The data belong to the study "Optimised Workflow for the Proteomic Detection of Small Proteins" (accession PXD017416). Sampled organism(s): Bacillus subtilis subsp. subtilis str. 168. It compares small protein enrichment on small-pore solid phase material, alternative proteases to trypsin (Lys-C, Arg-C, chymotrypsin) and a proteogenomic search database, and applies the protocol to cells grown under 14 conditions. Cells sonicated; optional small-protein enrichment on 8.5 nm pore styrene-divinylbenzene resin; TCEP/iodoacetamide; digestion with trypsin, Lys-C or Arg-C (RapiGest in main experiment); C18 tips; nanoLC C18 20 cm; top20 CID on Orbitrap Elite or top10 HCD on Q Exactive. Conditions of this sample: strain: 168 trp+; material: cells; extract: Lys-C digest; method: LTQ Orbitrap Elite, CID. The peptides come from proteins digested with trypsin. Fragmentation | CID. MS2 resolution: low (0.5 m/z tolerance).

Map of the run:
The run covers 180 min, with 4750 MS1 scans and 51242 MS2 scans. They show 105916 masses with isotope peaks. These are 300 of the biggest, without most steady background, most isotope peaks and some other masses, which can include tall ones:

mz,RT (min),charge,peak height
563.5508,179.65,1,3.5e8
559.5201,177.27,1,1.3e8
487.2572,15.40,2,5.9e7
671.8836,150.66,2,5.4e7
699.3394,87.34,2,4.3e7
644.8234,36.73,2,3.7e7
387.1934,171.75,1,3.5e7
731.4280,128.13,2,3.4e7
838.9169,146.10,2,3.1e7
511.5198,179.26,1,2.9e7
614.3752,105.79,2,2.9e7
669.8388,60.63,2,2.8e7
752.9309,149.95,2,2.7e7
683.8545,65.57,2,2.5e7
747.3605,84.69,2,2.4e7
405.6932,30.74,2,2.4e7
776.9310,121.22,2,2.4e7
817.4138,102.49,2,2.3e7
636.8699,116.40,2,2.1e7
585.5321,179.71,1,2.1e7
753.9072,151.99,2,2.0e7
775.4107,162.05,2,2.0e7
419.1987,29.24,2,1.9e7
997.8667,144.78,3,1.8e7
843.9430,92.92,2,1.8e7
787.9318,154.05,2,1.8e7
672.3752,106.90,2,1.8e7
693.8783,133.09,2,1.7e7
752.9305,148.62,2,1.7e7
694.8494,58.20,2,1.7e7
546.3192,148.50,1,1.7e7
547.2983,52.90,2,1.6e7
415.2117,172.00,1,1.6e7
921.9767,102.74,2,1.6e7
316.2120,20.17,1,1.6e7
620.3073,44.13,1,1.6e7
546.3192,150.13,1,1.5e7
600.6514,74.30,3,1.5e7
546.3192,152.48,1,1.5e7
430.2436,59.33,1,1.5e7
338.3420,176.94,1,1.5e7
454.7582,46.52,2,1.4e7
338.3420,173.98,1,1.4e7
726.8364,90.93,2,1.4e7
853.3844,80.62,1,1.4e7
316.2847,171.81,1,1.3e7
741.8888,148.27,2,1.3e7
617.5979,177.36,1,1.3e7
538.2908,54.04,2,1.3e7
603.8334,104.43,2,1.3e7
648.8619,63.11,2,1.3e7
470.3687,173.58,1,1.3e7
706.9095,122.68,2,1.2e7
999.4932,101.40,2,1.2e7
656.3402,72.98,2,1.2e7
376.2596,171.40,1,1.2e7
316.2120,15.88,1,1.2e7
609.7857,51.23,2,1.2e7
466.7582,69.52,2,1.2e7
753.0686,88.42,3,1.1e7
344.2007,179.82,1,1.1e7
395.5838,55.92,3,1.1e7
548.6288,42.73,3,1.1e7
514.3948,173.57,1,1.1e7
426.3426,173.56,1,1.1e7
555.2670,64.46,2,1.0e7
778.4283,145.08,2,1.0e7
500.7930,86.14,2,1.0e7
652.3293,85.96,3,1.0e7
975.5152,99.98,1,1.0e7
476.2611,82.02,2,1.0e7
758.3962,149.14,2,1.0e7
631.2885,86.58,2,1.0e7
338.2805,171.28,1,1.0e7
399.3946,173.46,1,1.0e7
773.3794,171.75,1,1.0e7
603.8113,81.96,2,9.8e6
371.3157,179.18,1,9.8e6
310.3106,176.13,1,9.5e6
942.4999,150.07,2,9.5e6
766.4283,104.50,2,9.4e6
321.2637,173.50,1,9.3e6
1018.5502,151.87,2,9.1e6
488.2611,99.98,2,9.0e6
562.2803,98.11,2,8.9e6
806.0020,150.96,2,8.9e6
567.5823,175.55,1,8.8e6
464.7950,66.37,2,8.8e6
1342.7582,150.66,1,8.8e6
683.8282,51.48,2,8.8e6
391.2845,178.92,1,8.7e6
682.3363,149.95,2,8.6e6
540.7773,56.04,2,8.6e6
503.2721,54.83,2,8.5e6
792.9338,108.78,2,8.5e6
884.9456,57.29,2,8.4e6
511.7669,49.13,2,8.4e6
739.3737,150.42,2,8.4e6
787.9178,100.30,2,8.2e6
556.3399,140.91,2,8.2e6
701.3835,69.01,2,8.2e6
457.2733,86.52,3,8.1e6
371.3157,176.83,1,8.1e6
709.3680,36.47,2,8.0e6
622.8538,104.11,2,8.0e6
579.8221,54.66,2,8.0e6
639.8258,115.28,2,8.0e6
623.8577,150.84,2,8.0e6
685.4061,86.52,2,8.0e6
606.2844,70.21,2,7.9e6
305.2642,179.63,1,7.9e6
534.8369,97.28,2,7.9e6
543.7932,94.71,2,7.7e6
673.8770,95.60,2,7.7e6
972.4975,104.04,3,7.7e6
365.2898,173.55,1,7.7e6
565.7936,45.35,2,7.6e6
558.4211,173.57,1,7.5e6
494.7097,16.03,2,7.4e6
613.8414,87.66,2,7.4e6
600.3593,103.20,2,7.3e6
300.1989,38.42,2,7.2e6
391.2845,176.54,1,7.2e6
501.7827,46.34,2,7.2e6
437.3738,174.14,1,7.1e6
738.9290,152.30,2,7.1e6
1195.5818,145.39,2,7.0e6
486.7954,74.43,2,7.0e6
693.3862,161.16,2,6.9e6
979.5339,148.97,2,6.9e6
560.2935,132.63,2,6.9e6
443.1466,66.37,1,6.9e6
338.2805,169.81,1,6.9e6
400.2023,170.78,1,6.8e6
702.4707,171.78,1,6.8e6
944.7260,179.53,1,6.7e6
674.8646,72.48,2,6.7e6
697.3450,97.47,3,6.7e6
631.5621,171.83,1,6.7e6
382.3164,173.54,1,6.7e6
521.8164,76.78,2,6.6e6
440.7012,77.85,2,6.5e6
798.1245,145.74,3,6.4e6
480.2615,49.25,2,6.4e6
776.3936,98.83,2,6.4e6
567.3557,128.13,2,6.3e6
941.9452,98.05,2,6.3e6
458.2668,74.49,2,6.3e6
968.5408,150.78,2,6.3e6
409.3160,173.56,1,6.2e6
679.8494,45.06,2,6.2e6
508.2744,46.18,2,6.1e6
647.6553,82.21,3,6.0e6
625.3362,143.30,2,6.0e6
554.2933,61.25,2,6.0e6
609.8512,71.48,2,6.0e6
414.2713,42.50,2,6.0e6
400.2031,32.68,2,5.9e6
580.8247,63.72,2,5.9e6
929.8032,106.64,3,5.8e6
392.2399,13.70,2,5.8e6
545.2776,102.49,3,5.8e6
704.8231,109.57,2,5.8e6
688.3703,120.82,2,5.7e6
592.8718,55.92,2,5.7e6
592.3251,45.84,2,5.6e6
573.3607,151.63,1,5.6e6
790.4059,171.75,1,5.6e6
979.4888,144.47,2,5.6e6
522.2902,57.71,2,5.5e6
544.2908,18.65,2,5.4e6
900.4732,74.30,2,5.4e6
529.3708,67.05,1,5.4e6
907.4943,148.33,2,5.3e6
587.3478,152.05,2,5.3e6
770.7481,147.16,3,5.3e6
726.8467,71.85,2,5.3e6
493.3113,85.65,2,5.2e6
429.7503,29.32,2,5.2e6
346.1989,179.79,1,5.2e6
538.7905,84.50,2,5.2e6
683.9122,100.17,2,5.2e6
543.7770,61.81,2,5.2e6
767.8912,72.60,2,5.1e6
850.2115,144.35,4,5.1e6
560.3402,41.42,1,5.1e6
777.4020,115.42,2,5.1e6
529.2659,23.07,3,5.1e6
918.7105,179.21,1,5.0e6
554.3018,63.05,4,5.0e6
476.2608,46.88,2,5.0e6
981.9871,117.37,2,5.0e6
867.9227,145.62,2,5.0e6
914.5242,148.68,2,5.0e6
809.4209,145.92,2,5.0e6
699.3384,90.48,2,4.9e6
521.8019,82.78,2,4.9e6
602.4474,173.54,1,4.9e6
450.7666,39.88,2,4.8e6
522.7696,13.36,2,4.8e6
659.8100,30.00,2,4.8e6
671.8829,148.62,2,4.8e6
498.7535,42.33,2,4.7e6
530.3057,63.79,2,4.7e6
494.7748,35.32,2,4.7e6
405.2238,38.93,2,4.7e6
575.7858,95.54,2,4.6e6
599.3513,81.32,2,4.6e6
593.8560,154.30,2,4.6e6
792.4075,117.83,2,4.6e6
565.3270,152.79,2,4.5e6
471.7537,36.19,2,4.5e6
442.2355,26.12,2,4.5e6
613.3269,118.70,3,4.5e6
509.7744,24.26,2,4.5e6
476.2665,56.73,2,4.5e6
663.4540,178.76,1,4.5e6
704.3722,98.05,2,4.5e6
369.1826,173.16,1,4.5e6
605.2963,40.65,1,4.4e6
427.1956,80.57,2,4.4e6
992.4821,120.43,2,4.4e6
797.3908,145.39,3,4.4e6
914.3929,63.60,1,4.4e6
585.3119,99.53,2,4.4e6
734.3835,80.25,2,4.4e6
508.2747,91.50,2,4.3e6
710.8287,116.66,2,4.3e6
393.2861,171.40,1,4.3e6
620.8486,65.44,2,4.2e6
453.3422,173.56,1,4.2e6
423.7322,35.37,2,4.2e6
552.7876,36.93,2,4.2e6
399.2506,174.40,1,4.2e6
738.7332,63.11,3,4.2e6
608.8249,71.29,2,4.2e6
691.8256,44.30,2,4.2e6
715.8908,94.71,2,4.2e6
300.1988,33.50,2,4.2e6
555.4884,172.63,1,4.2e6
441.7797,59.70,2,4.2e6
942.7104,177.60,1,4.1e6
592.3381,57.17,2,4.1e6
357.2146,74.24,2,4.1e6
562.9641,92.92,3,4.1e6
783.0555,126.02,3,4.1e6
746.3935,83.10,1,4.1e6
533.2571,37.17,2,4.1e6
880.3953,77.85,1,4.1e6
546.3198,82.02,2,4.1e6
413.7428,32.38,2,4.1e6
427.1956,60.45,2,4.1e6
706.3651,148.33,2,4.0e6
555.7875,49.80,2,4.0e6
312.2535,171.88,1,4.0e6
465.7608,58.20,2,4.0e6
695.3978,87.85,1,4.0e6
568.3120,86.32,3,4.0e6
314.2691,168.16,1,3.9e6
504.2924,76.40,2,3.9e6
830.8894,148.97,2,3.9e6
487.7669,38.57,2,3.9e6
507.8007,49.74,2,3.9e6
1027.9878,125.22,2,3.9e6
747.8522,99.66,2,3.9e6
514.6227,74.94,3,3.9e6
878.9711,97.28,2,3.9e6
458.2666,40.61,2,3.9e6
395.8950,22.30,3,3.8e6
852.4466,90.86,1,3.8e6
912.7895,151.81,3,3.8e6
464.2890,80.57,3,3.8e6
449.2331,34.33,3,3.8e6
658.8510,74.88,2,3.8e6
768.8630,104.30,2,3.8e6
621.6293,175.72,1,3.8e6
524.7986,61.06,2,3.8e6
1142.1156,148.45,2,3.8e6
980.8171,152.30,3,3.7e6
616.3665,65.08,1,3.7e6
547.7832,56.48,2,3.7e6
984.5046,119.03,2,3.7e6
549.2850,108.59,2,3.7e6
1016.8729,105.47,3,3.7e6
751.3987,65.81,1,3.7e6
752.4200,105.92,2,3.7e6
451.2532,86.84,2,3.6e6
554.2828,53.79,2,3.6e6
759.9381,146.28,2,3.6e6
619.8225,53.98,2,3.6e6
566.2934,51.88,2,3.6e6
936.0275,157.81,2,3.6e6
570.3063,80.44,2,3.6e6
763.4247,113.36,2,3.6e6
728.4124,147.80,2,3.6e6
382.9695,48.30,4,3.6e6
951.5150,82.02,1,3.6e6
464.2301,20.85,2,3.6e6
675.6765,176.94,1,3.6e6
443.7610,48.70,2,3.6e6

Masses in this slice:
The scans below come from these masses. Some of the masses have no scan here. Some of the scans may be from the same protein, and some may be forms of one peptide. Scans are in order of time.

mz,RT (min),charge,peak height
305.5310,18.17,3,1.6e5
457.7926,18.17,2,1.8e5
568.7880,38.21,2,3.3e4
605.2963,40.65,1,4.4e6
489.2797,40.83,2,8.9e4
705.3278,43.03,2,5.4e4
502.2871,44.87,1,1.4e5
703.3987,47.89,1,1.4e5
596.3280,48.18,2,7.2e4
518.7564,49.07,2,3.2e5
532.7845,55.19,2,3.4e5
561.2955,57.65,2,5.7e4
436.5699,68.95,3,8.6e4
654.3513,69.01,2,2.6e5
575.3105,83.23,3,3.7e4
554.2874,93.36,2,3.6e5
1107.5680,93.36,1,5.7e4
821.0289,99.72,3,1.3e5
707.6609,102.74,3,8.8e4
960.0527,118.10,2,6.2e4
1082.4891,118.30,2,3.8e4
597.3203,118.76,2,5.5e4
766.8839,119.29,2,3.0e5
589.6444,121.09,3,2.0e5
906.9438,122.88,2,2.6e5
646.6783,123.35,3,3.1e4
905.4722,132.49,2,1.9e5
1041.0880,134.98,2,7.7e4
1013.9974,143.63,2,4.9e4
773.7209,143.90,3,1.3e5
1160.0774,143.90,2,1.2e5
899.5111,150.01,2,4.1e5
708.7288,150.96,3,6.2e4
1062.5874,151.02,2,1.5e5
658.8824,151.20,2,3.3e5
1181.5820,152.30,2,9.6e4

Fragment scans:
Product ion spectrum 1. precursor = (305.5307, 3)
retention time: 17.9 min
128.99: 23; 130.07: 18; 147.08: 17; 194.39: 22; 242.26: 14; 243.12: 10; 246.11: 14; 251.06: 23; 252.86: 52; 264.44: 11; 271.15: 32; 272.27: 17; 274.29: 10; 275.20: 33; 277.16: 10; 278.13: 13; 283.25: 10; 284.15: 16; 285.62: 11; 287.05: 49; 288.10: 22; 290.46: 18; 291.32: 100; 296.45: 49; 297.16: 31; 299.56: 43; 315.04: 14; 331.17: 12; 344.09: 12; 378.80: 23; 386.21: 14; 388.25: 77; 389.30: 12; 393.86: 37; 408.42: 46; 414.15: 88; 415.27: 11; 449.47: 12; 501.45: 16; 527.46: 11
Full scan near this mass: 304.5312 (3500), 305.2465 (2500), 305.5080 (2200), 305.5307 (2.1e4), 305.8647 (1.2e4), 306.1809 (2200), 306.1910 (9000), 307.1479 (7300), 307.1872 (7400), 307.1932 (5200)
Fragment matches:
  147.08 y1
  275.20 y2
  388.25 y3
  378.80 y6++
  252.86 y6+++
  315.04 b2
  414.15 b3
  287.05 a2
  386.21 a3
  299.56 p-H2O+++
  389.30 y3 13C
  415.27 b3 13C
Match: [Carbamyl]-DRVLIKK
Est. probability: 85%
Source protein: Arginine--tRNA ligase (argS, P46906)

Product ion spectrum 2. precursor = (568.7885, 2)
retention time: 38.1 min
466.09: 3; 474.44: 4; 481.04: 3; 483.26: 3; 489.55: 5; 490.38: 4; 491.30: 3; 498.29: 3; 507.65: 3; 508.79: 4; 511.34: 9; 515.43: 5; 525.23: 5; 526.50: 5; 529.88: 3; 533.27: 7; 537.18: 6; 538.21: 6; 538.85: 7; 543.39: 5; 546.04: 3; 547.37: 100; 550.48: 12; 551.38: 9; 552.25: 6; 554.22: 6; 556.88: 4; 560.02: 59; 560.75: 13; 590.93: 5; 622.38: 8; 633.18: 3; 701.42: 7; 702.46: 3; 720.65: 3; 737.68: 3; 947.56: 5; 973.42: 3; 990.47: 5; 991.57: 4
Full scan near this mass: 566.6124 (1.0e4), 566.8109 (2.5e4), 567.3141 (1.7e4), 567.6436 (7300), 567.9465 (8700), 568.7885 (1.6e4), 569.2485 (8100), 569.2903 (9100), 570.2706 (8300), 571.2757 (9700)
Fragment matches:
  622.38 y5
  515.43 b4
  990.47 b8
  498.29 b4-NH3
  973.42 b8-NH3
  560.02 p-H2O++
  560.75 p-NH3++
  991.57 b8 13C
Match: [Carbamyl]-DKLDRGFDK
Est. probability: 55%
Lower-ranked matches: DK[Carbamyl]LDRGFDK (prob. 10%)
Positional isomers that this scan does not fully resolve.
Source protein: Arginine--tRNA ligase (argS, P46906), if the peptide is right

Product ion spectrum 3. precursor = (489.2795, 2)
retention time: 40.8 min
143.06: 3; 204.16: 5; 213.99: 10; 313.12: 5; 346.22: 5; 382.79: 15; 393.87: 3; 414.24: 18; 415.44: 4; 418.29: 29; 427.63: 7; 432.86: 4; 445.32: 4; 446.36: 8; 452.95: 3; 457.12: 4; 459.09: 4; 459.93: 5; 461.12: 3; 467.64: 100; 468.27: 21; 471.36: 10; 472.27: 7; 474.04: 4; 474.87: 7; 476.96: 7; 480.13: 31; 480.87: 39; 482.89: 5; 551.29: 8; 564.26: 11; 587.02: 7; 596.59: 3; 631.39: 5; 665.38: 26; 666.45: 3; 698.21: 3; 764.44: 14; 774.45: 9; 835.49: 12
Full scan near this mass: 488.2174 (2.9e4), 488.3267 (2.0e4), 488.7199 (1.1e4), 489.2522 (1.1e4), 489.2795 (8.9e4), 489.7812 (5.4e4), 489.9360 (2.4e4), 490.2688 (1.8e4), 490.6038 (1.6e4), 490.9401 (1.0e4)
Fragment matches:
  204.16 y2
  414.24 y4
  551.29 y5
  665.38 y6
  764.44 y7
  382.79 y7++
  835.49 y8
  418.29 y8++
  143.06 b1
  213.99 b2
  313.12 b3
  564.26 b5
  774.45 b7
  480.13 p-H2O++
  415.44 y4 13C
  666.45 y6 13C
Match: [Carbamyl]-VAVNHPLGK
Est. probability: 85%
Source protein: 3-dehydroquinate synthase (aroB, P31102)

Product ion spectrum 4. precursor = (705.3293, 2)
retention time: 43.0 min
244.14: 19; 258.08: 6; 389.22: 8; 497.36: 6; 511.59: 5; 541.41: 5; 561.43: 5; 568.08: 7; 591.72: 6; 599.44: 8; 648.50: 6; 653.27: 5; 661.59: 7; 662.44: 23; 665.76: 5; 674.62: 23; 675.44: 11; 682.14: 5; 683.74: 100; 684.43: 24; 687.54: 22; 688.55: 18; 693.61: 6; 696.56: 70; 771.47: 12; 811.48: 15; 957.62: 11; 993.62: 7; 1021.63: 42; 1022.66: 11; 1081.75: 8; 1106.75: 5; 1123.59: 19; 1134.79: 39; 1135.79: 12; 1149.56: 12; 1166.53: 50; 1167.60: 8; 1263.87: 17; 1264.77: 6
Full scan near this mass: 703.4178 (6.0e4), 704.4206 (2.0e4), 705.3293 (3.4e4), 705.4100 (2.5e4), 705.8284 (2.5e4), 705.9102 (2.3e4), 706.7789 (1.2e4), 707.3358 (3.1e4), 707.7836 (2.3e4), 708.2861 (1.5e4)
Fragment matches:
  244.14 y2
  561.43 y5
  674.62 y6
  771.47 y7
  957.62 y9
  648.50 y12++
  1166.53 b11
  1263.87 b12
  1149.56 b11-NH3
  696.56 p-H2O++
  675.44 y6 13C
  1167.60 b11 13C
  1264.77 b12 13C
Match: [Carbamyl]-ASNHGEPIAMDPK
Est. probability: 80%
Source protein: Septum site-determining protein MinD (minD, Q01464), if the peptide is right

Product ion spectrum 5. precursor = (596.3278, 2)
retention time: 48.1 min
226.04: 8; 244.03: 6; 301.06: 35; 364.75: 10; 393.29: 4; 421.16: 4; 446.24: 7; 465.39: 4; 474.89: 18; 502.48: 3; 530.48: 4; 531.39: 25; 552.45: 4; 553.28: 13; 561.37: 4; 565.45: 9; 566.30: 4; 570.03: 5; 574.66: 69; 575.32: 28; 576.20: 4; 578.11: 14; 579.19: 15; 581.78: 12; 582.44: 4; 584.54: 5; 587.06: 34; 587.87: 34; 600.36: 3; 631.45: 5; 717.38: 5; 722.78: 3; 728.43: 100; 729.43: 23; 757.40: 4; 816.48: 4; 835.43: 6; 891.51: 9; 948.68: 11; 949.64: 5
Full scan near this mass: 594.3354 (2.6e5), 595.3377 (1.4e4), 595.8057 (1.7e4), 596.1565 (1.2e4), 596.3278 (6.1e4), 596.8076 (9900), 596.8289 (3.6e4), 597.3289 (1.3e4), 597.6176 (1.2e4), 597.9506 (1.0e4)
Fragment matches:
  631.45 y5
  728.43 y6
  364.75 y6++
  891.51 y7
  948.68 y8
  474.89 y8++
  531.39 y9++
  244.03 b2
  301.06 b3
  561.37 b5
  226.04 b2-H2O
  587.06 p-H2O++
  729.43 y6 13C
  949.64 y8 13C
Match: [Carbamyl]-SLGYPSQIRK
Est. probability: 90%
Source protein: 3-dehydroquinate synthase (aroB, P31102)

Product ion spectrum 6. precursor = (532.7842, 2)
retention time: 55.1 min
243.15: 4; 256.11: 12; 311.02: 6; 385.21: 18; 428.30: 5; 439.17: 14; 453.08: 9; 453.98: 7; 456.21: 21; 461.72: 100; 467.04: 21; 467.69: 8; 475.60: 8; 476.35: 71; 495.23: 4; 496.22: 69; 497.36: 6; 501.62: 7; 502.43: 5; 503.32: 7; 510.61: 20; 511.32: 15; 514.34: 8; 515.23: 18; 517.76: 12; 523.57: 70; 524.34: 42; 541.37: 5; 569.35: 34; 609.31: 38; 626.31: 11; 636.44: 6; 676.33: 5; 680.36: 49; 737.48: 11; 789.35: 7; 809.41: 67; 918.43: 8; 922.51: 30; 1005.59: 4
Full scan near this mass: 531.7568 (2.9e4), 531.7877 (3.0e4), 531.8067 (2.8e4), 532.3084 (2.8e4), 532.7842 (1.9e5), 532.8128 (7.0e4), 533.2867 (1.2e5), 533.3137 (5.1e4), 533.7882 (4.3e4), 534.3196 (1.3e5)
Fragment matches:
  439.17 y3
  496.22 y4
  609.31 y5
  680.36 y6
  809.41 y7
  922.51 y8
  461.72 y8++
  256.11 b3
  385.21 b4
  456.21 b5
  569.35 b6
  626.31 b7
  789.35 b8
  918.43 b9
  428.30 a5
  541.37 a6
  523.57 p-H2O++
Match: AAIEALGYEK
Est. probability: 99%
Source protein: Arginine--tRNA ligase (argS, P46906)

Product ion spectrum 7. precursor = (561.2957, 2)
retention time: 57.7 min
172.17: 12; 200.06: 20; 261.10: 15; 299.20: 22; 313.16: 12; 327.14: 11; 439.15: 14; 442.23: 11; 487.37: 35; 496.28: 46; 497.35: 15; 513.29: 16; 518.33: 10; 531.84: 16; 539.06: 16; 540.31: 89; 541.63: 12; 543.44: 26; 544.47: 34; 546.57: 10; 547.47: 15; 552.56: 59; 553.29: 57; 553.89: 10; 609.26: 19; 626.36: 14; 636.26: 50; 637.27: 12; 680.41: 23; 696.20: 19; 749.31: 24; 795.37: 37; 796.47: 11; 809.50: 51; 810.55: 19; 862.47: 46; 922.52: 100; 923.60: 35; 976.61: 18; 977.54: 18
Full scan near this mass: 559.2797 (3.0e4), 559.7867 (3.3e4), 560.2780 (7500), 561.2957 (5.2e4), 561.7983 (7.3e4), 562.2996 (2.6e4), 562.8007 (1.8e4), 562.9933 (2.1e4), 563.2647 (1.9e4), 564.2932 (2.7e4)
Compared with scan 6, the neutral mass is about 57.02 Da heavier. The peaks in common include that scan's y3, y4, y5, y6, y7 and y8. Shifted by that mass: that scan's b3 to 313.16, b4 to 442.23, b5 to 513.29, b6 to 626.36.
Fragment matches:
  439.15 y3
  496.28 y4
  609.26 y5
  680.41 y6
  809.50 y7
  922.52 y8
  200.06 b2
  313.16 b3
  442.23 b4
  513.29 b5
  626.36 b6
  976.61 y9-NH3
  172.17 a2
  552.56 p-H2O++
  497.35 y4 13C
  810.55 y7 13C
  923.60 y8 13C
Match: [Carbamidomethyl]-AAIEALGYEK
Est. probability: 60%
Source protein: Arginine--tRNA ligase (argS, P46906), if the peptide is right

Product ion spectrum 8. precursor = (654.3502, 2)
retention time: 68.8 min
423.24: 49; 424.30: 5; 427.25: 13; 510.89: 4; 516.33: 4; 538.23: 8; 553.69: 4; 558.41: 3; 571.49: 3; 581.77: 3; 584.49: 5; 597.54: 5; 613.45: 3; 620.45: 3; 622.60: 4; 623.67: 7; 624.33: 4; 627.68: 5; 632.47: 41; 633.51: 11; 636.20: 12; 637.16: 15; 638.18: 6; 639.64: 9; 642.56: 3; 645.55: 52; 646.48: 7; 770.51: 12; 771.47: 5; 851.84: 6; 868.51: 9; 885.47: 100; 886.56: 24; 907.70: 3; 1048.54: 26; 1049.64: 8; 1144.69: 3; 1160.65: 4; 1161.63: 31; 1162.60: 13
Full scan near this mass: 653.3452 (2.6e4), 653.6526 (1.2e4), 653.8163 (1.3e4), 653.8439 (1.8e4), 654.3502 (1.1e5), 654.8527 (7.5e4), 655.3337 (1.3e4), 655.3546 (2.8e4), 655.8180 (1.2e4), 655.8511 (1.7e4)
Fragment matches:
  423.24 y3
  538.23 y4
  597.54 y10++
  558.41 b5
  770.51 b7
  885.47 b8
  1048.54 b9
  1161.63 b10
  868.51 b8-NH3
  1144.69 b10-NH3
  645.55 p-H2O++
  424.30 y3 13C
  771.47 b7 13C
  886.56 b8 13C
  1049.64 b9 13C
  1162.60 b10 13C
Match: NSAERLVDYLK
Est. probability: 99%
Source protein: Uncharacterized NAD(P)H oxidoreductase YrkL (yrkL, P54439)

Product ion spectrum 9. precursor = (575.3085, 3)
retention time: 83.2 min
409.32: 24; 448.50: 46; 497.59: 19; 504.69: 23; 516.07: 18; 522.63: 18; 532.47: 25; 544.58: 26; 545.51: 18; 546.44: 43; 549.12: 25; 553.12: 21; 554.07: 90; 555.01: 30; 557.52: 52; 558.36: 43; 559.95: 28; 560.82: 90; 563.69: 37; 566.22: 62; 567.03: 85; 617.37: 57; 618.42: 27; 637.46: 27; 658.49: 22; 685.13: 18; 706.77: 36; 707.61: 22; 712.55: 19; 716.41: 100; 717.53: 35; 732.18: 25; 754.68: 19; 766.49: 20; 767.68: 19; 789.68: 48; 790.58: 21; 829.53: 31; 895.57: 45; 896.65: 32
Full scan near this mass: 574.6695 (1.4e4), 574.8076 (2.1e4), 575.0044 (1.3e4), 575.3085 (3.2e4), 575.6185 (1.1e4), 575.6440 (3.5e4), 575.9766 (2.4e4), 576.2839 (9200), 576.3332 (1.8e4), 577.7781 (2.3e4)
Fragment matches:
  409.32 y3
  546.44 y4
  617.37 y5
  716.41 y6
  829.53 y7
  544.58 y9++
  637.46 b6
  766.49 b7
  895.57 b8
  448.50 b8++
  504.69 b9++
  658.49 b12++
  732.18 b13++
  789.68 b14++
  618.42 y5 13C
  717.53 y6 13C
  896.65 b8 13C
Match: APRQIAEEIVAHFDK
Est. probability: 99%
Source protein: Arginine--tRNA ligase (argS, P46906)

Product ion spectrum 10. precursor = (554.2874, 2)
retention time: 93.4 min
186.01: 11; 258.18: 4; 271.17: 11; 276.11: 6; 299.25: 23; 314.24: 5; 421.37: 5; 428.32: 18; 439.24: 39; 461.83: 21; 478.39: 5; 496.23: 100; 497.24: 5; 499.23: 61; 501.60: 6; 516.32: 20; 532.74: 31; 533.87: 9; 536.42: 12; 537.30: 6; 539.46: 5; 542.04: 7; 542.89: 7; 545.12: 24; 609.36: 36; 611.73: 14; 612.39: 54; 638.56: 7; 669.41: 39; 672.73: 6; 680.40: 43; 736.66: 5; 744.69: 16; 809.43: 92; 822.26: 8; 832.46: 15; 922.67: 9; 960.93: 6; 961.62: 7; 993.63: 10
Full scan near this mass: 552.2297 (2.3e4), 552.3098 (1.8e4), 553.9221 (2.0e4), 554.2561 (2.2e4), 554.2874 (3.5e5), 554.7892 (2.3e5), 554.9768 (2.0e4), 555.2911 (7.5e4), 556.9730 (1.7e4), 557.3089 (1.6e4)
Against scan 6, this peptide measures about 43.01 Da heavier. Recurring here: scan 6's y3, y4, y5, y6, y7, y8 and y8++. Moved by the same mass: scan 6's b3 to 299.25, b4 to 428.32, b5 to 499.23, b6 to 612.39, b7 to 669.41.
Fragment matches:
  276.11 y2
  439.24 y3
  496.23 y4
  609.36 y5
  680.40 y6
  809.43 y7
  922.67 y8
  461.83 y8++
  993.63 y9
  186.01 b2
  299.25 b3
  428.32 b4
  499.23 b5
  612.39 b6
  669.41 b7
  832.46 b8
  961.62 b9
  258.18 y2-H2O
  421.37 y3-H2O
  478.39 y4-H2O
  271.17 a3
  545.12 p-H2O++
  497.24 y4 13C
Match: [Carbamyl]-AAIEALGYEK
Est. probability: 90%
Source protein: Arginine--tRNA ligase (argS, P46906)

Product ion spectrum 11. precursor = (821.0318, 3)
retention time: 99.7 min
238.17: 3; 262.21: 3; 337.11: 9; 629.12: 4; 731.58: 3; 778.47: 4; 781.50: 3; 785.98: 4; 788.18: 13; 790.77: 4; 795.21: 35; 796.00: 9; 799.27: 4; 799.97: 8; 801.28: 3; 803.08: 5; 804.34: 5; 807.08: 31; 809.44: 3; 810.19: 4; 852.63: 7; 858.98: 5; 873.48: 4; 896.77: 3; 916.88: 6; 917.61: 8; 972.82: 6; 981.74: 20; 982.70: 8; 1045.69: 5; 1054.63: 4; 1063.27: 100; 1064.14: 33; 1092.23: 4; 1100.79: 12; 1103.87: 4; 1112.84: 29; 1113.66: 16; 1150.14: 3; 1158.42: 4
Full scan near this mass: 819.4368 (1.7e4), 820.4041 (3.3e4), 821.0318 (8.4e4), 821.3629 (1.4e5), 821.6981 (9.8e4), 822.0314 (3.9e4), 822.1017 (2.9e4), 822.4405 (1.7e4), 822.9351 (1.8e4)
Fragment matches:
  262.21 y2
  795.21 y14++
  852.63 y15++
  916.88 y16++
  981.74 y17++
  1063.27 y18++
  1112.84 y19++
  238.17 b2
  337.11 b3
  629.12 b5
  873.48 b7
  1100.79 b19++
  785.98 y14-H2O++
  788.18 y20+++ or b13-NH3++
Match: [Carbamyl]-GHVYEEDGATWFRSTTFGDDK
Est. probability: 35%
Source protein: Arginine--tRNA ligase (argS, P46906), if the peptide is right

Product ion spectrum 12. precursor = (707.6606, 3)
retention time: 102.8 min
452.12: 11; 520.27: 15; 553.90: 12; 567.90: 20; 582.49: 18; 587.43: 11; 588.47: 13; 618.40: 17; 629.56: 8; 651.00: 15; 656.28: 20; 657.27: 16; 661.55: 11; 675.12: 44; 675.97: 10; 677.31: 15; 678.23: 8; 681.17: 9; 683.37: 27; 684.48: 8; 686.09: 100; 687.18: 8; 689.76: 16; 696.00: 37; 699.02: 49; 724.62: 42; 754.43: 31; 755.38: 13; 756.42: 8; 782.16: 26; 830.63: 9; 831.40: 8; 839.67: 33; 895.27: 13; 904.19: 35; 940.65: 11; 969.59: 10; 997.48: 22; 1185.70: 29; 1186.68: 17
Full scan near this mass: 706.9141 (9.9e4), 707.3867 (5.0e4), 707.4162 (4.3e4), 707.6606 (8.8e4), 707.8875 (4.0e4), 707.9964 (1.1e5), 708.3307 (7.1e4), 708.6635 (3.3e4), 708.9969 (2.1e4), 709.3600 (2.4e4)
Fragment matches:
  520.27 y6
  683.37 y7
  754.43 y8
  940.65 y9
  997.48 y10
  567.90 y11++
  618.40 y12++
  675.12 y13++
  724.62 y14++
  782.16 y15++
  839.67 y16++
  904.19 y17++
  656.28 b5-H2O
  969.59 b8-H2O
  582.49 b10-H2O++
  755.38 y8 13C
Match: QWEDDVLTHGWAYGTGGTK
Est. probability: 99%
Source protein: Uncharacterized NAD(P)H oxidoreductase YrkL (yrkL, P54439)

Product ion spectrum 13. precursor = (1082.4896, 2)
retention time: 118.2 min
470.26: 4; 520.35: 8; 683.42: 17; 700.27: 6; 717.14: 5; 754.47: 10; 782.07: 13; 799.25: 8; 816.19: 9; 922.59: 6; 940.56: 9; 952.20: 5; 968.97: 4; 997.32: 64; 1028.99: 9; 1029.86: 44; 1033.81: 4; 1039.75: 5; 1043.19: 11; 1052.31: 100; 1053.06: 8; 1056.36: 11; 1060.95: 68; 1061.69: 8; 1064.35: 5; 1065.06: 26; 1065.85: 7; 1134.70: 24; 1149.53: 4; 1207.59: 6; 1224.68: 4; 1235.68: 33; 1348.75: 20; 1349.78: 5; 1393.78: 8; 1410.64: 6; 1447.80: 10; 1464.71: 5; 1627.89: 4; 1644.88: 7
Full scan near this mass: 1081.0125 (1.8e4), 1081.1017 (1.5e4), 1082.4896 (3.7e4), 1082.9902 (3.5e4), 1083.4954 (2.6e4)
Compared with scan 12, the neutral mass is about 43.00 Da heavier. Shared peaks include that scan's y6, y7, y8, y9 and y15++.
Fragment matches:
  520.35 y6
  683.42 y7
  754.47 y8
  940.56 y9
  1134.70 y11
  1235.68 y12
  1348.75 y13
  1447.80 y14
  782.07 y15++
  997.32 y18++
  1224.68 b10
  1410.64 b11
  1644.88 b13
  922.59 y9-H2O
  470.26 b3-NH3
  700.27 b5-NH3
  799.25 b6-NH3
  1149.53 b9-H2O
  1207.59 b10-NH3
  1393.78 b11-NH3
  1464.71 b12-NH3
  1627.89 b13-NH3
  1349.78 y13 13C
Match: [Carbamyl]-QWEDDVLTHGWAYGTGGTK
Est. probability: 60%
Source protein: Uncharacterized NAD(P)H oxidoreductase YrkL (yrkL, P54439), if the peptide is right

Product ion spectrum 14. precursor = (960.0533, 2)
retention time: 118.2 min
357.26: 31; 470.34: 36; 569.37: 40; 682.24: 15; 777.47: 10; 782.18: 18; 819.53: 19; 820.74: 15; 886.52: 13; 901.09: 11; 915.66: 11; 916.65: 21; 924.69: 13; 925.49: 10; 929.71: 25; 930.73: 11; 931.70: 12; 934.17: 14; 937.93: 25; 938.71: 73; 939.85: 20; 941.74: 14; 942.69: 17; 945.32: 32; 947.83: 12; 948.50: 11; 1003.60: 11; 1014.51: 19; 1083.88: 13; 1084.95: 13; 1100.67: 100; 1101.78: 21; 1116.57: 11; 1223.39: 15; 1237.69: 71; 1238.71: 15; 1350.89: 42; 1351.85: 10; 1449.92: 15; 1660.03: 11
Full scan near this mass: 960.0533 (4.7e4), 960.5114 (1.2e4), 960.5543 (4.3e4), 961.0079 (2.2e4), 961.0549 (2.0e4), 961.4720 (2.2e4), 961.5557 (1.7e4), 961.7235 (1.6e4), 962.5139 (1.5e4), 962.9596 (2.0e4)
Fragment matches:
  1003.60 y9
  1100.67 y10
  1237.69 y11
  1350.89 y12
  1449.92 y13
  782.18 y14++
  357.26 b3
  470.34 b4
  569.37 b5
  819.53 b7
  916.65 b8
  1101.78 y10 13C
  1238.71 y11 13C
  1351.85 y12 13C
Match: [Carbamyl]-TLVIVIHPNLETSVVNK
Est. probability: 40%
Source protein: Uncharacterized NAD(P)H oxidoreductase YrkL (yrkL, P54439), if the peptide is right

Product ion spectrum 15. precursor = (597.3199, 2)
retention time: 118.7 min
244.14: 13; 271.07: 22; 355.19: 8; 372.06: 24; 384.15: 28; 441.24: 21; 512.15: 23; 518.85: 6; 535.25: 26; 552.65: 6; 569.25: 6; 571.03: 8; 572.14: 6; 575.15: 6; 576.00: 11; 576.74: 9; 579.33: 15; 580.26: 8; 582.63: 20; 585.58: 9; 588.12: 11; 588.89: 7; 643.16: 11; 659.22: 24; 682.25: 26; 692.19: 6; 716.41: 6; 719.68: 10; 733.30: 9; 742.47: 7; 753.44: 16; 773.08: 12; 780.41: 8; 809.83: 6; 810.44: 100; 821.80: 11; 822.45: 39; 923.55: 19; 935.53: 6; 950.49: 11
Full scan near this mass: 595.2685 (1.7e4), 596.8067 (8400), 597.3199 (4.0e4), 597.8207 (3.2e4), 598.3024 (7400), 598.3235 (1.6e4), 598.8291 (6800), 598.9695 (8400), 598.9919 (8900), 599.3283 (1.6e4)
Fragment matches:
  244.14 y2
  372.06 y3
  535.25 y4
  682.25 y5
  753.44 y6
  810.44 y7
  923.55 y8
  518.85 y9++
  271.07 b2
  384.15 b3
  441.24 b4
  512.15 b5
  659.22 b6
  822.45 b7
  950.49 b8
  355.19 y3-NH3
  588.12 p-H2O++
Match: [Carbamyl]-NLIGAFYQPK
Est. probability: 90%
Source protein: 3-dehydroquinate synthase (aroB, P31102)

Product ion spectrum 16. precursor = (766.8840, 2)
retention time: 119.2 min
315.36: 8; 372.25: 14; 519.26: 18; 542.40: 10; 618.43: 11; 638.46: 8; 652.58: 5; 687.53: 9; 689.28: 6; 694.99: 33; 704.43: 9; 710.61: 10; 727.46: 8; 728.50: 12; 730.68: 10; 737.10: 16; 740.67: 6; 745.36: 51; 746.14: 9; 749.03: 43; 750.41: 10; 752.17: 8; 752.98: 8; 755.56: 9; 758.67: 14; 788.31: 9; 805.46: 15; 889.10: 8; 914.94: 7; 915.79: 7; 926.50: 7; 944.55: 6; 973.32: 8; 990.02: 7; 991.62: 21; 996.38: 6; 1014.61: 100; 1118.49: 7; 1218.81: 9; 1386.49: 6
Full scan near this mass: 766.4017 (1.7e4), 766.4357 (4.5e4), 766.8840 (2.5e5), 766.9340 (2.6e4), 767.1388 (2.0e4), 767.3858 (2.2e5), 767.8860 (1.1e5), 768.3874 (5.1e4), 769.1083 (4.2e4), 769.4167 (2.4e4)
Fragment matches:
  618.43 y6
  788.31 y8
  1014.61 y10
  1218.81 y12
  638.46 y13++
  694.99 y14++
  315.36 b3
  372.25 b4
  519.26 b5
  745.36 b7
  1386.49 b14
  996.38 y10-H2O
  727.46 b7-H2O
Match: [Carbamyl]-TIGGFPEAVAEAAEK
Est. probability: 90%
Source protein: Arginine--tRNA ligase (argS, P46906)

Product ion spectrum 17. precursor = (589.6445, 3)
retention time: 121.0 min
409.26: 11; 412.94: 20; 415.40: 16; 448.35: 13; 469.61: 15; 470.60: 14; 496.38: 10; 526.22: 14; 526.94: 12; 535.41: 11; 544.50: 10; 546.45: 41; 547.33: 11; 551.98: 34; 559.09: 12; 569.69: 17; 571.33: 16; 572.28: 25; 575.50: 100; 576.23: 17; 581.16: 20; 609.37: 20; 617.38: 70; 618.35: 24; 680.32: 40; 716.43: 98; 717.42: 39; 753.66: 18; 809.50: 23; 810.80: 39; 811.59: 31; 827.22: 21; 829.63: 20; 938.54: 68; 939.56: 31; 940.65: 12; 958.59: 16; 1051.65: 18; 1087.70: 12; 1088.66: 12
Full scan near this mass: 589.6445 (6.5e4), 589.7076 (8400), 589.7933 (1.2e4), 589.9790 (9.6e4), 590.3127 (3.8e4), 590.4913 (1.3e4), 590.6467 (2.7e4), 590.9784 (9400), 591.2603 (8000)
Compared with scan 9, this peptide measures about 43.01 Da heavier. Recurring here: that scan's y3, y4, y5, y6, y7 and y9++. Shifted by that mass, divided by the ion's charge: that scan's b7 to 809.50, b8 to 938.54, b9++ to 526.22, b13++ to 753.66, b14++ to 810.80.
Fragment matches:
  409.26 y3
  546.45 y4
  617.38 y5
  716.43 y6
  829.63 y7
  415.40 y7++
  958.59 y8
  1087.70 y9
  544.50 y9++
  827.22 y14++
  551.98 y14+++
  496.38 b4
  609.37 b5
  809.50 b7
  938.54 b8
  1051.65 b9
  526.22 b9++
  576.23 b10++
  753.66 b13++
  810.80 b14++
  680.32 b12++ or b6
  547.33 y4 13C
  618.35 y5 13C
  717.42 y6 13C
  939.56 b8 13C
Match: [Carbamyl]-APRQIAEEIVAHFDK
Est. probability: 85%
Source protein: Arginine--tRNA ligase (argS, P46906)

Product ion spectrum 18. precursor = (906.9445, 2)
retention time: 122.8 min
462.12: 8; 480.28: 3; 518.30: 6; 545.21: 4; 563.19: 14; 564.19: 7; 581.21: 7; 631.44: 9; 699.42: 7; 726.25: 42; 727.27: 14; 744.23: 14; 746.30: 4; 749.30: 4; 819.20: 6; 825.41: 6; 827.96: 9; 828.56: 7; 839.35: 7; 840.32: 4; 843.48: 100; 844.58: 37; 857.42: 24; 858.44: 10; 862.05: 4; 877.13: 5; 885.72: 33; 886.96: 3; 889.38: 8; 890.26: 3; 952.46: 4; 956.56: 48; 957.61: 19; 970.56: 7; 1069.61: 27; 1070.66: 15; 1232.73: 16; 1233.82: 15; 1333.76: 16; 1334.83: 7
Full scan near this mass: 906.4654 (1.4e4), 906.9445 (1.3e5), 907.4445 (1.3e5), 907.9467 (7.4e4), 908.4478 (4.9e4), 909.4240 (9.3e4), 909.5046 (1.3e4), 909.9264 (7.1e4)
Fragment matches:
  518.30 y4
  631.44 y5
  746.30 y6
  843.48 y7
  956.56 y8
  1069.61 y9
  1232.73 y10
  1333.76 y11
  827.96 y14++
  480.28 b4
  581.21 b5
  744.23 b6
  857.42 b7
  970.56 b8
  825.41 y7-H2O
  462.12 b4-H2O
  563.19 b5-H2O
  726.25 b6-H2O
  839.35 b7-H2O
  952.46 b8-H2O
  727.27 b6-H2O 13C
  840.32 b7-H2O 13C
  844.58 y7 13C
  858.44 b7 13C
  957.61 y8 13C
  1070.66 y9 13C
  1233.82 y10 13C
  1334.83 y11 13C
Match: [Carbamyl]-DGTYTYLLPDIAYHK
Est. probability: 85%
Source protein: Arginine--tRNA ligase (argS, P46906)

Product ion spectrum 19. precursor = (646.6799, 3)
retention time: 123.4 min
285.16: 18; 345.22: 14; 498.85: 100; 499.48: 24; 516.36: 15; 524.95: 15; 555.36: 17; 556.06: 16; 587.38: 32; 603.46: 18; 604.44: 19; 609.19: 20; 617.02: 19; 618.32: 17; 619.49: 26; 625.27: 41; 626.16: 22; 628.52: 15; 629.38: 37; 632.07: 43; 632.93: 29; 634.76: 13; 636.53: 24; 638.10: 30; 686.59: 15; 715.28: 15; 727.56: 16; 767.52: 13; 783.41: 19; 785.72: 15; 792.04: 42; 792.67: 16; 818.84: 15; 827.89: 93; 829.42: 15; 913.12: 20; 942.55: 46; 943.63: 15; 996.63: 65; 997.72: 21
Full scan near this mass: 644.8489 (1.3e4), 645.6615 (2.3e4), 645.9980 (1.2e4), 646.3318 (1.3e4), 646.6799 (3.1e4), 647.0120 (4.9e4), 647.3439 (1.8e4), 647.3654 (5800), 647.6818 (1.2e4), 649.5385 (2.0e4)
Fragment matches:
  345.22 y3
  587.38 y5
  686.59 y6
  785.72 y7
  996.63 y9
  498.85 y9++
  555.36 y10++
  619.49 y11++
  727.56 y13++
  792.04 y14++
  827.89 y15++
  285.16 b3
  829.42 b8
  942.55 b9
  767.52 y7-H2O
  943.63 b9 13C
  997.72 y9 13C
Match: [Carbamyl]-AGLAEESQIPNVVLETPK
Est. probability: 80%
Source protein: Arginine--tRNA ligase (argS, P46906), if the peptide is right

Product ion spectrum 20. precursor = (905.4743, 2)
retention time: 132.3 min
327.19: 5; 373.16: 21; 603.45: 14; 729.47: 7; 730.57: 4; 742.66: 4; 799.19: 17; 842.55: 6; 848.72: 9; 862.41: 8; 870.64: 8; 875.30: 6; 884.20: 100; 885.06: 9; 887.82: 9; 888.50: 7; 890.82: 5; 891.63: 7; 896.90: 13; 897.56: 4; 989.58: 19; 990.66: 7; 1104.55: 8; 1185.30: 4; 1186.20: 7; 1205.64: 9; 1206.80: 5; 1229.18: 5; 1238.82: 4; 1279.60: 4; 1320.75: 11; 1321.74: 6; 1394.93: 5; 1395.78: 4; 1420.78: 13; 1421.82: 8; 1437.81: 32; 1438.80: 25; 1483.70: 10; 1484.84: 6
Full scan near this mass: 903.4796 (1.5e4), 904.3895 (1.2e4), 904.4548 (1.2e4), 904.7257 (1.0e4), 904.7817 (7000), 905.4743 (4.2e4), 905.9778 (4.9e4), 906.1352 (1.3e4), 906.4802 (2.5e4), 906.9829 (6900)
Fragment matches:
  373.16 y3
  729.47 y6
  842.55 y7
  989.58 y8
  1104.55 y9
  1205.64 y10
  603.45 y10++
  1320.75 y11
  1483.70 y12
  742.66 y12++
  799.19 y13++
  848.72 y14++
  327.19 b3
  1437.81 b12
  1420.78 b12-NH3
  730.57 y6 13C
  990.66 y8 13C
  1206.80 y10 13C
  1321.74 y11 13C
  1421.82 b12-NH3 13C
  1438.80 b12 13C
  1484.84 y12 13C
Match: [Carbamyl]-AVLYDTDFLRSLPEK
Est. probability: 85%
Source protein: 3-dehydroquinate synthase (aroB, P31102)

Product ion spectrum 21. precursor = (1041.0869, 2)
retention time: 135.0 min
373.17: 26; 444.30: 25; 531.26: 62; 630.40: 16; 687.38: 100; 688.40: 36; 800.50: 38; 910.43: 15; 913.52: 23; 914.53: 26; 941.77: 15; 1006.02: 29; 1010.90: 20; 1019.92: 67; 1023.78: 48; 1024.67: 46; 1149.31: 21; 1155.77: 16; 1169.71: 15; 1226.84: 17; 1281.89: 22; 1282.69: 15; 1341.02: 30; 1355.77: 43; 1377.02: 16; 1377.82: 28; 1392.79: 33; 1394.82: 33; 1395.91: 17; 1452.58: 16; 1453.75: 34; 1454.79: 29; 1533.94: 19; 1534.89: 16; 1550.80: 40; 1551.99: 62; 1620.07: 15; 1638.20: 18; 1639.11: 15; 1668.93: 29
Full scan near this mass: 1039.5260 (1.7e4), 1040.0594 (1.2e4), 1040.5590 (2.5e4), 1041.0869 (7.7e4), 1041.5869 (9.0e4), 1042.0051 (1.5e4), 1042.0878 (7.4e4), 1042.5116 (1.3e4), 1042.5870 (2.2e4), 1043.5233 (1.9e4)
Fragment matches:
  373.17 y3
  444.30 y4
  531.26 y5
  630.40 y6
  687.38 y7
  800.50 y8
  913.52 y9
  1453.75 y14
  1006.02 y19++
  1394.82 b13
  1550.80 b15
  910.43 b9-NH3
  1377.82 b13-NH3
  1533.94 b15-NH3
  688.40 y7 13C
  1395.91 b13 13C
  1454.79 y14 13C
  1534.89 b15-NH3 13C
Match: ATQITLNNALQLIGVSAPEK
Est. probability: 90%
Source protein: Arginine--tRNA ligase (argS, P46906)

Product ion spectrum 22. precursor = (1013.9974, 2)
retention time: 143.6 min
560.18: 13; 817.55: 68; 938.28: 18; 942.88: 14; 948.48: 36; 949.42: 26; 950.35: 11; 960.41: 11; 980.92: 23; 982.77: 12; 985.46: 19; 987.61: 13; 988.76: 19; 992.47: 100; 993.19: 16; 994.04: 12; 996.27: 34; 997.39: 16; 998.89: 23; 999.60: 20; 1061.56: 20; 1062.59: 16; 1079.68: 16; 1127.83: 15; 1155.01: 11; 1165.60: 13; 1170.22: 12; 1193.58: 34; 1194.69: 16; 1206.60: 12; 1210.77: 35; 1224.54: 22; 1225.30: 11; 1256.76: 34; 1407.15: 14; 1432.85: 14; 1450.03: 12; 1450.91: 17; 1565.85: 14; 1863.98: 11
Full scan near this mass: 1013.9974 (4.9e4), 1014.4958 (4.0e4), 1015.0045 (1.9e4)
Fragment matches:
  817.55 y8
  948.48 y9
  1061.56 y10
  1224.54 y11
  1450.91 y13
  1565.85 y14
  1079.68 b8
  1210.77 b9
  1450.03 b12
  1206.60 y11-H2O
  560.18 b4-NH3
  1193.58 b9-NH3
  1863.98 b16-NH3
  1432.85 b12-NH3 or y13-H2O
  1194.69 b9-NH3 13C
Match: [Carbamyl]-RFDDLLYLMPAAQTSDK
Est. probability: 40%
Source protein: Septum site-determining protein MinD (minD, Q01464), if the peptide is right

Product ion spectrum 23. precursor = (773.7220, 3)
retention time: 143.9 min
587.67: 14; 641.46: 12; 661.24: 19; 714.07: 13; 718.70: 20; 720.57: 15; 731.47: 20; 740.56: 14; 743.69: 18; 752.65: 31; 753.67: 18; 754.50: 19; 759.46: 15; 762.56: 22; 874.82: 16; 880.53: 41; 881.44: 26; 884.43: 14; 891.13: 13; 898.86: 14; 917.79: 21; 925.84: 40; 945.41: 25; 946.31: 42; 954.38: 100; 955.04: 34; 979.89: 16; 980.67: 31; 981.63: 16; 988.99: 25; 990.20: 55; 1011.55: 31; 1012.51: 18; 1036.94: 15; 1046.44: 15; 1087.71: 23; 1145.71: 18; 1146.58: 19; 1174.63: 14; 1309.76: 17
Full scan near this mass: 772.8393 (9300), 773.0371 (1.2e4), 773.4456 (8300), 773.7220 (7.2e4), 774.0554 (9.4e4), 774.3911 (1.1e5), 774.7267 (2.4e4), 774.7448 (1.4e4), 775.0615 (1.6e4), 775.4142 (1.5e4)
Fragment matches:
  880.53 y7
  1011.55 y8
  1174.63 y9
  661.24 y10++
  718.70 y11++
  925.84 y15++
  954.38 y16++
  1046.44 y18++
  884.43 b9
  1145.71 b11
  720.57 b13++
  898.86 b16++
  979.89 b17++
  1036.94 b18++ or y18-H2O++
  881.44 y7 13C
  1012.51 y8 13C
Match: LDIAGPGFINFYMNNQYLTK
Est. probability: 90%
Source protein: Arginine--tRNA ligase (argS, P46906)

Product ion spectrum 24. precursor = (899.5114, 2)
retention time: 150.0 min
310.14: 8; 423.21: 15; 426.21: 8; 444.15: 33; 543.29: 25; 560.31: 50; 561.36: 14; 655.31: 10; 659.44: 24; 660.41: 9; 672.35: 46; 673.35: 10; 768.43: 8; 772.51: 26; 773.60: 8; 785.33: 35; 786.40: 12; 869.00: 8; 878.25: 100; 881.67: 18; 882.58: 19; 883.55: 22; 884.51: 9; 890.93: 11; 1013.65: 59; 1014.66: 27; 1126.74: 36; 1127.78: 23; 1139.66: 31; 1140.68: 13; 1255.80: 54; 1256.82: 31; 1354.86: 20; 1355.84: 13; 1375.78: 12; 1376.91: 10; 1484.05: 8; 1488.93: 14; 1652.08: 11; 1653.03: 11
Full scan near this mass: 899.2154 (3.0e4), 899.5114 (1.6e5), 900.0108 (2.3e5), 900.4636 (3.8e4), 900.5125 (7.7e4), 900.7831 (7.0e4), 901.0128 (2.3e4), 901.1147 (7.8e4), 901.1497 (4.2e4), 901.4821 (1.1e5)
Fragment matches:
  310.14 y2
  423.21 y3
  560.31 y4
  659.44 y5
  772.51 y6
  1013.65 y8
  1126.74 y9
  1255.80 y10
  1354.86 y11
  1484.05 y12
  444.15 b4
  543.29 b5
  672.35 b6
  785.33 b7
  1139.66 b10
  1375.78 b12
  1488.93 b13
  1652.08 b14
  882.58 y7-H2O
  883.55 y7-NH3
  426.21 b4-H2O
  655.31 b6-NH3
  768.43 b7-NH3
  561.36 y4 13C
  660.41 y5 13C
  673.35 b6 13C
  773.60 y6 13C
  786.40 b7 13C
  884.51 y7-NH3 13C
  1014.66 y8 13C
  1127.78 y9 13C
  1140.68 b10 13C
  1256.82 y10 13C
  1355.84 y11 13C
  1376.91 b12 13C
  1653.03 b14 13C
Match: [Carbamyl]-GTLEVEIIQLVHLYK
Est. probability: 70%
Source protein: Arginine--tRNA ligase (argS, P46906), if the peptide is right

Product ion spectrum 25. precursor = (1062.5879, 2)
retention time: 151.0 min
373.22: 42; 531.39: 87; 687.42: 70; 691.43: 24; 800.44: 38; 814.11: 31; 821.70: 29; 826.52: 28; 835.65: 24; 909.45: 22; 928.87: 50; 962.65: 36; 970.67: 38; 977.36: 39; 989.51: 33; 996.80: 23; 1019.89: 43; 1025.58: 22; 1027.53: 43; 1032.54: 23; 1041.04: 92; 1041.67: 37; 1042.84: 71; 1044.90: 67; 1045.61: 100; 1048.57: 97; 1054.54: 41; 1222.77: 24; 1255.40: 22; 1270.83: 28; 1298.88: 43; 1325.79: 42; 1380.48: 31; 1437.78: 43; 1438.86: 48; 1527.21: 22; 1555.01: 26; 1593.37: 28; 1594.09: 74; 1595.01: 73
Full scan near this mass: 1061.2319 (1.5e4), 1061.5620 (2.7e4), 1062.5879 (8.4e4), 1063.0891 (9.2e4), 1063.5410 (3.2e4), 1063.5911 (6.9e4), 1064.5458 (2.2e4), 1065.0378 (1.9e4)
Fragment matches: -
Match: no peptide assigned

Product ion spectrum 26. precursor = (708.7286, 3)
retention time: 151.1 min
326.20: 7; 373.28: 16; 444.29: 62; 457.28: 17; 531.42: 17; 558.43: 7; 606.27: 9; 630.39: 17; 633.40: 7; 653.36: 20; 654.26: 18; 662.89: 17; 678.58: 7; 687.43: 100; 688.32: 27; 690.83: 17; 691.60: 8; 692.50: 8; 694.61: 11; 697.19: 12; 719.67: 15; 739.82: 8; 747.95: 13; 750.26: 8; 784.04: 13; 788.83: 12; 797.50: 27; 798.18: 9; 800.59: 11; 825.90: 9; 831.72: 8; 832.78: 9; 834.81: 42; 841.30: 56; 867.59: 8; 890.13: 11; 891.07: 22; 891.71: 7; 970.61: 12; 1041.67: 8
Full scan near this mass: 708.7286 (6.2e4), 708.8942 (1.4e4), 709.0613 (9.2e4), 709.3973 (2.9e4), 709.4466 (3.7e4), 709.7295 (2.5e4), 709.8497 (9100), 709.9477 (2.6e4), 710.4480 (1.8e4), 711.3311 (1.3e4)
Relative to scan 21, the neutral mass is about 43.00 Da heavier. The peaks in common include scan 21's y3, y4, y5, y6, y7 and y8.
Fragment matches:
  373.28 y3
  444.29 y4
  531.42 y5
  630.39 y6
  687.43 y7
  800.59 y8
  1041.67 y10
  784.04 y15++
  834.81 y16++
  891.07 y17++
  457.28 b4
  558.43 b5
  970.61 b9
  606.27 b11++
  662.89 b12++
  719.67 b13++
  747.95 b14++
  797.50 b15++
  841.30 b16++
  326.20 b3-H2O
  653.36 b6-H2O
  867.59 b17-H2O++
  688.32 y7 13C
Match: [Carbamyl]-ATQITLNNALQLIGVSAPEK
Est. probability: 75%
Source protein: Arginine--tRNA ligase (argS, P46906), if the peptide is right

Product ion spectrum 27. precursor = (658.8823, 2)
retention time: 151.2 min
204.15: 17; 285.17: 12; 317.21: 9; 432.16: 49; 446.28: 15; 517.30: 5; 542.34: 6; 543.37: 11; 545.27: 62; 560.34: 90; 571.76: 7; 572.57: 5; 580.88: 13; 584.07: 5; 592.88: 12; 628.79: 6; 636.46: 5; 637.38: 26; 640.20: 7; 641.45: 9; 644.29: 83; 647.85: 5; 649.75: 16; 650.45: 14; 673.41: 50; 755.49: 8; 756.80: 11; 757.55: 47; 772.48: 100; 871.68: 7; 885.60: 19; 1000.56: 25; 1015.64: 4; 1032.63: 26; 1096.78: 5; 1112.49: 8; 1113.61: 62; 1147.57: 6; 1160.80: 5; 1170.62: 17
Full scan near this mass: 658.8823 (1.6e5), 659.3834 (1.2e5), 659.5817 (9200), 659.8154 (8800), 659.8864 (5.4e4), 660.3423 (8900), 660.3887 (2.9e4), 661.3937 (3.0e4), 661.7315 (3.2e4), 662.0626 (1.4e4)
Fragment matches:
  204.15 y2
  317.21 y3
  446.28 y4
  560.34 y5
  673.41 y6
  772.48 y7
  885.60 y8
  1032.63 y9
  1160.80 y10
  580.88 y10++
  285.17 b2
  432.16 b3
  545.27 b4
  644.29 b5
  757.55 b6
  871.68 b7
  1000.56 b8
  1113.61 b9
  1170.62 b10
  542.34 y5-H2O
  543.37 y5-NH3
  755.49 y7-NH3
  1015.64 y9-NH3
  571.76 y10-H2O++
  517.30 a4
  649.75 p-H2O++
Match: [Carbamyl]-IQFIVLNELGK
Est. probability: 90%
Source protein: 3-dehydroquinate synthase (aroB, P31102)

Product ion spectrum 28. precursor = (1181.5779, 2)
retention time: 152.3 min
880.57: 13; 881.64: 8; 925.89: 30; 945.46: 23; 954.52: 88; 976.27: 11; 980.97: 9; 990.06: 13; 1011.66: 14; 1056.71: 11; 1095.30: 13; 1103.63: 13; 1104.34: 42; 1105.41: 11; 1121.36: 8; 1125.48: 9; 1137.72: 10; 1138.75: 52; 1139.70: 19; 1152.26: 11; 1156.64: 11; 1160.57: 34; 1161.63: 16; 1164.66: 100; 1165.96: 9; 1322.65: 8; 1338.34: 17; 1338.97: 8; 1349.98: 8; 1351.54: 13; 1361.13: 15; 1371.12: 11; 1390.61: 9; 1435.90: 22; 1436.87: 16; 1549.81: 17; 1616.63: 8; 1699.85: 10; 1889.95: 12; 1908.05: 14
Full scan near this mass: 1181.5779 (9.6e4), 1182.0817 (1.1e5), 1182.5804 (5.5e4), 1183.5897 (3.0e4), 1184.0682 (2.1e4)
Fragment matches:
  880.57 y7
  1011.66 y8
  1435.90 y11
  925.89 y15++
  1103.63 y19++
  1351.54 b12
  1156.64 y9-H2O
  1889.95 y16-NH3
  881.64 y7 13C
  1436.87 y11 13C
Match: [Carbamyl]-LDIAGPGFINFYMNNQYLTK
Est. probability: 40%
Source protein: Arginine--tRNA ligase (argS, P46906), if the peptide is right

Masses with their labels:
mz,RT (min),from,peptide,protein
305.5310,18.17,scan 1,[Carbamyl]-DRVLIKK,argS
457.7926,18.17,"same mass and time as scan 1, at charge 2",[Carbamyl]-DRVLIKK,argS
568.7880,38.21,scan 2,[Carbamyl]-DKLDRGFDK (uncertain),"argS, if the peptide is right"
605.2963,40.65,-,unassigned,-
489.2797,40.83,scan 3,[Carbamyl]-VAVNHPLGK,aroB
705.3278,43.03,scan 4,[Carbamyl]-ASNHGEPIAMDPK (uncertain),"minD, if the peptide is right"
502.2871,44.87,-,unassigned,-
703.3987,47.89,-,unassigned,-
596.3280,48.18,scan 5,[Carbamyl]-SLGYPSQIRK,aroB
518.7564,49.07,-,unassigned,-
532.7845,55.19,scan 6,AAIEALGYEK,argS
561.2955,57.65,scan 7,[Carbamidomethyl]-AAIEALGYEK (uncertain),"argS, if the peptide is right"
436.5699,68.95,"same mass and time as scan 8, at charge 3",NSAERLVDYLK,yrkL
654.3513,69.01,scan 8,NSAERLVDYLK,yrkL
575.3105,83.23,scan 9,APRQIAEEIVAHFDK,argS
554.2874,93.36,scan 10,[Carbamyl]-AAIEALGYEK,argS
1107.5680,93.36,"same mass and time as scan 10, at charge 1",[Carbamyl]-AAIEALGYEK,argS
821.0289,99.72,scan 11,[Carbamyl]-GHVYEEDGATWFRSTTFGDDK (only a guess),"argS, if the peptide is right"
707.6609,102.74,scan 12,QWEDDVLTHGWAYGTGGTK,yrkL
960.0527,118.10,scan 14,[Carbamyl]-TLVIVIHPNLETSVVNK (only a guess),"yrkL, if the peptide is right"
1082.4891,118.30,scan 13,[Carbamyl]-QWEDDVLTHGWAYGTGGTK (uncertain),"yrkL, if the peptide is right"
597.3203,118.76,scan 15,[Carbamyl]-NLIGAFYQPK,aroB
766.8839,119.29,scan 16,[Carbamyl]-TIGGFPEAVAEAAEK,argS
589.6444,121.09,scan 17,[Carbamyl]-APRQIAEEIVAHFDK,argS
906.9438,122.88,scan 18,[Carbamyl]-DGTYTYLLPDIAYHK,argS
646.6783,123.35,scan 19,[Carbamyl]-AGLAEESQIPNVVLETPK (uncertain),"argS, if the peptide is right"
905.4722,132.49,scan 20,[Carbamyl]-AVLYDTDFLRSLPEK,aroB
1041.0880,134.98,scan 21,ATQITLNNALQLIGVSAPEK,argS
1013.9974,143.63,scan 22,[Carbamyl]-RFDDLLYLMPAAQTSDK (only a guess),"minD, if the peptide is right"
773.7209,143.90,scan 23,LDIAGPGFINFYMNNQYLTK,argS
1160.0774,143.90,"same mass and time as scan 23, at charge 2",LDIAGPGFINFYMNNQYLTK,argS
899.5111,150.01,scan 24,[Carbamyl]-GTLEVEIIQLVHLYK (uncertain),"argS, if the peptide is right"
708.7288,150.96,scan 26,[Carbamyl]-ATQITLNNALQLIGVSAPEK (uncertain),"argS, if the peptide is right"
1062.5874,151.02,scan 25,unassigned,-
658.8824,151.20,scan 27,[Carbamyl]-IQFIVLNELGK,aroB
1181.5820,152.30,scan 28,[Carbamyl]-LDIAGPGFINFYMNNQYLTK (only a guess),"argS, if the peptide is right"

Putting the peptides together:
- Scans 1, 6, 9, 10, 16, 17, 18, 21 and 23: 7 peptides of Arginine--tRNA ligase (argS, P46906). These scans cover residues 61-75, 83-102, 304-325, 352-361, 478-492 and 536-555 of its 556 residues. Scans 2, 7, 11, 19, 24, 26 and 28 may belong here too.
- Scans 3, 5, 15, 20 and 27: 5 peptides of 3-dehydroquinate synthase (aroB, P31102). These scans cover residues 143-176, 297-306 and 328-338 of its 362 residues.
- Scans 8 and 12: 2 peptides of Uncharacterized NAD(P)H oxidoreductase YrkL (yrkL, P54439). These scans cover residues 77-95 and 161-171 of its 174 residues. Scans 13 and 14 may belong here too.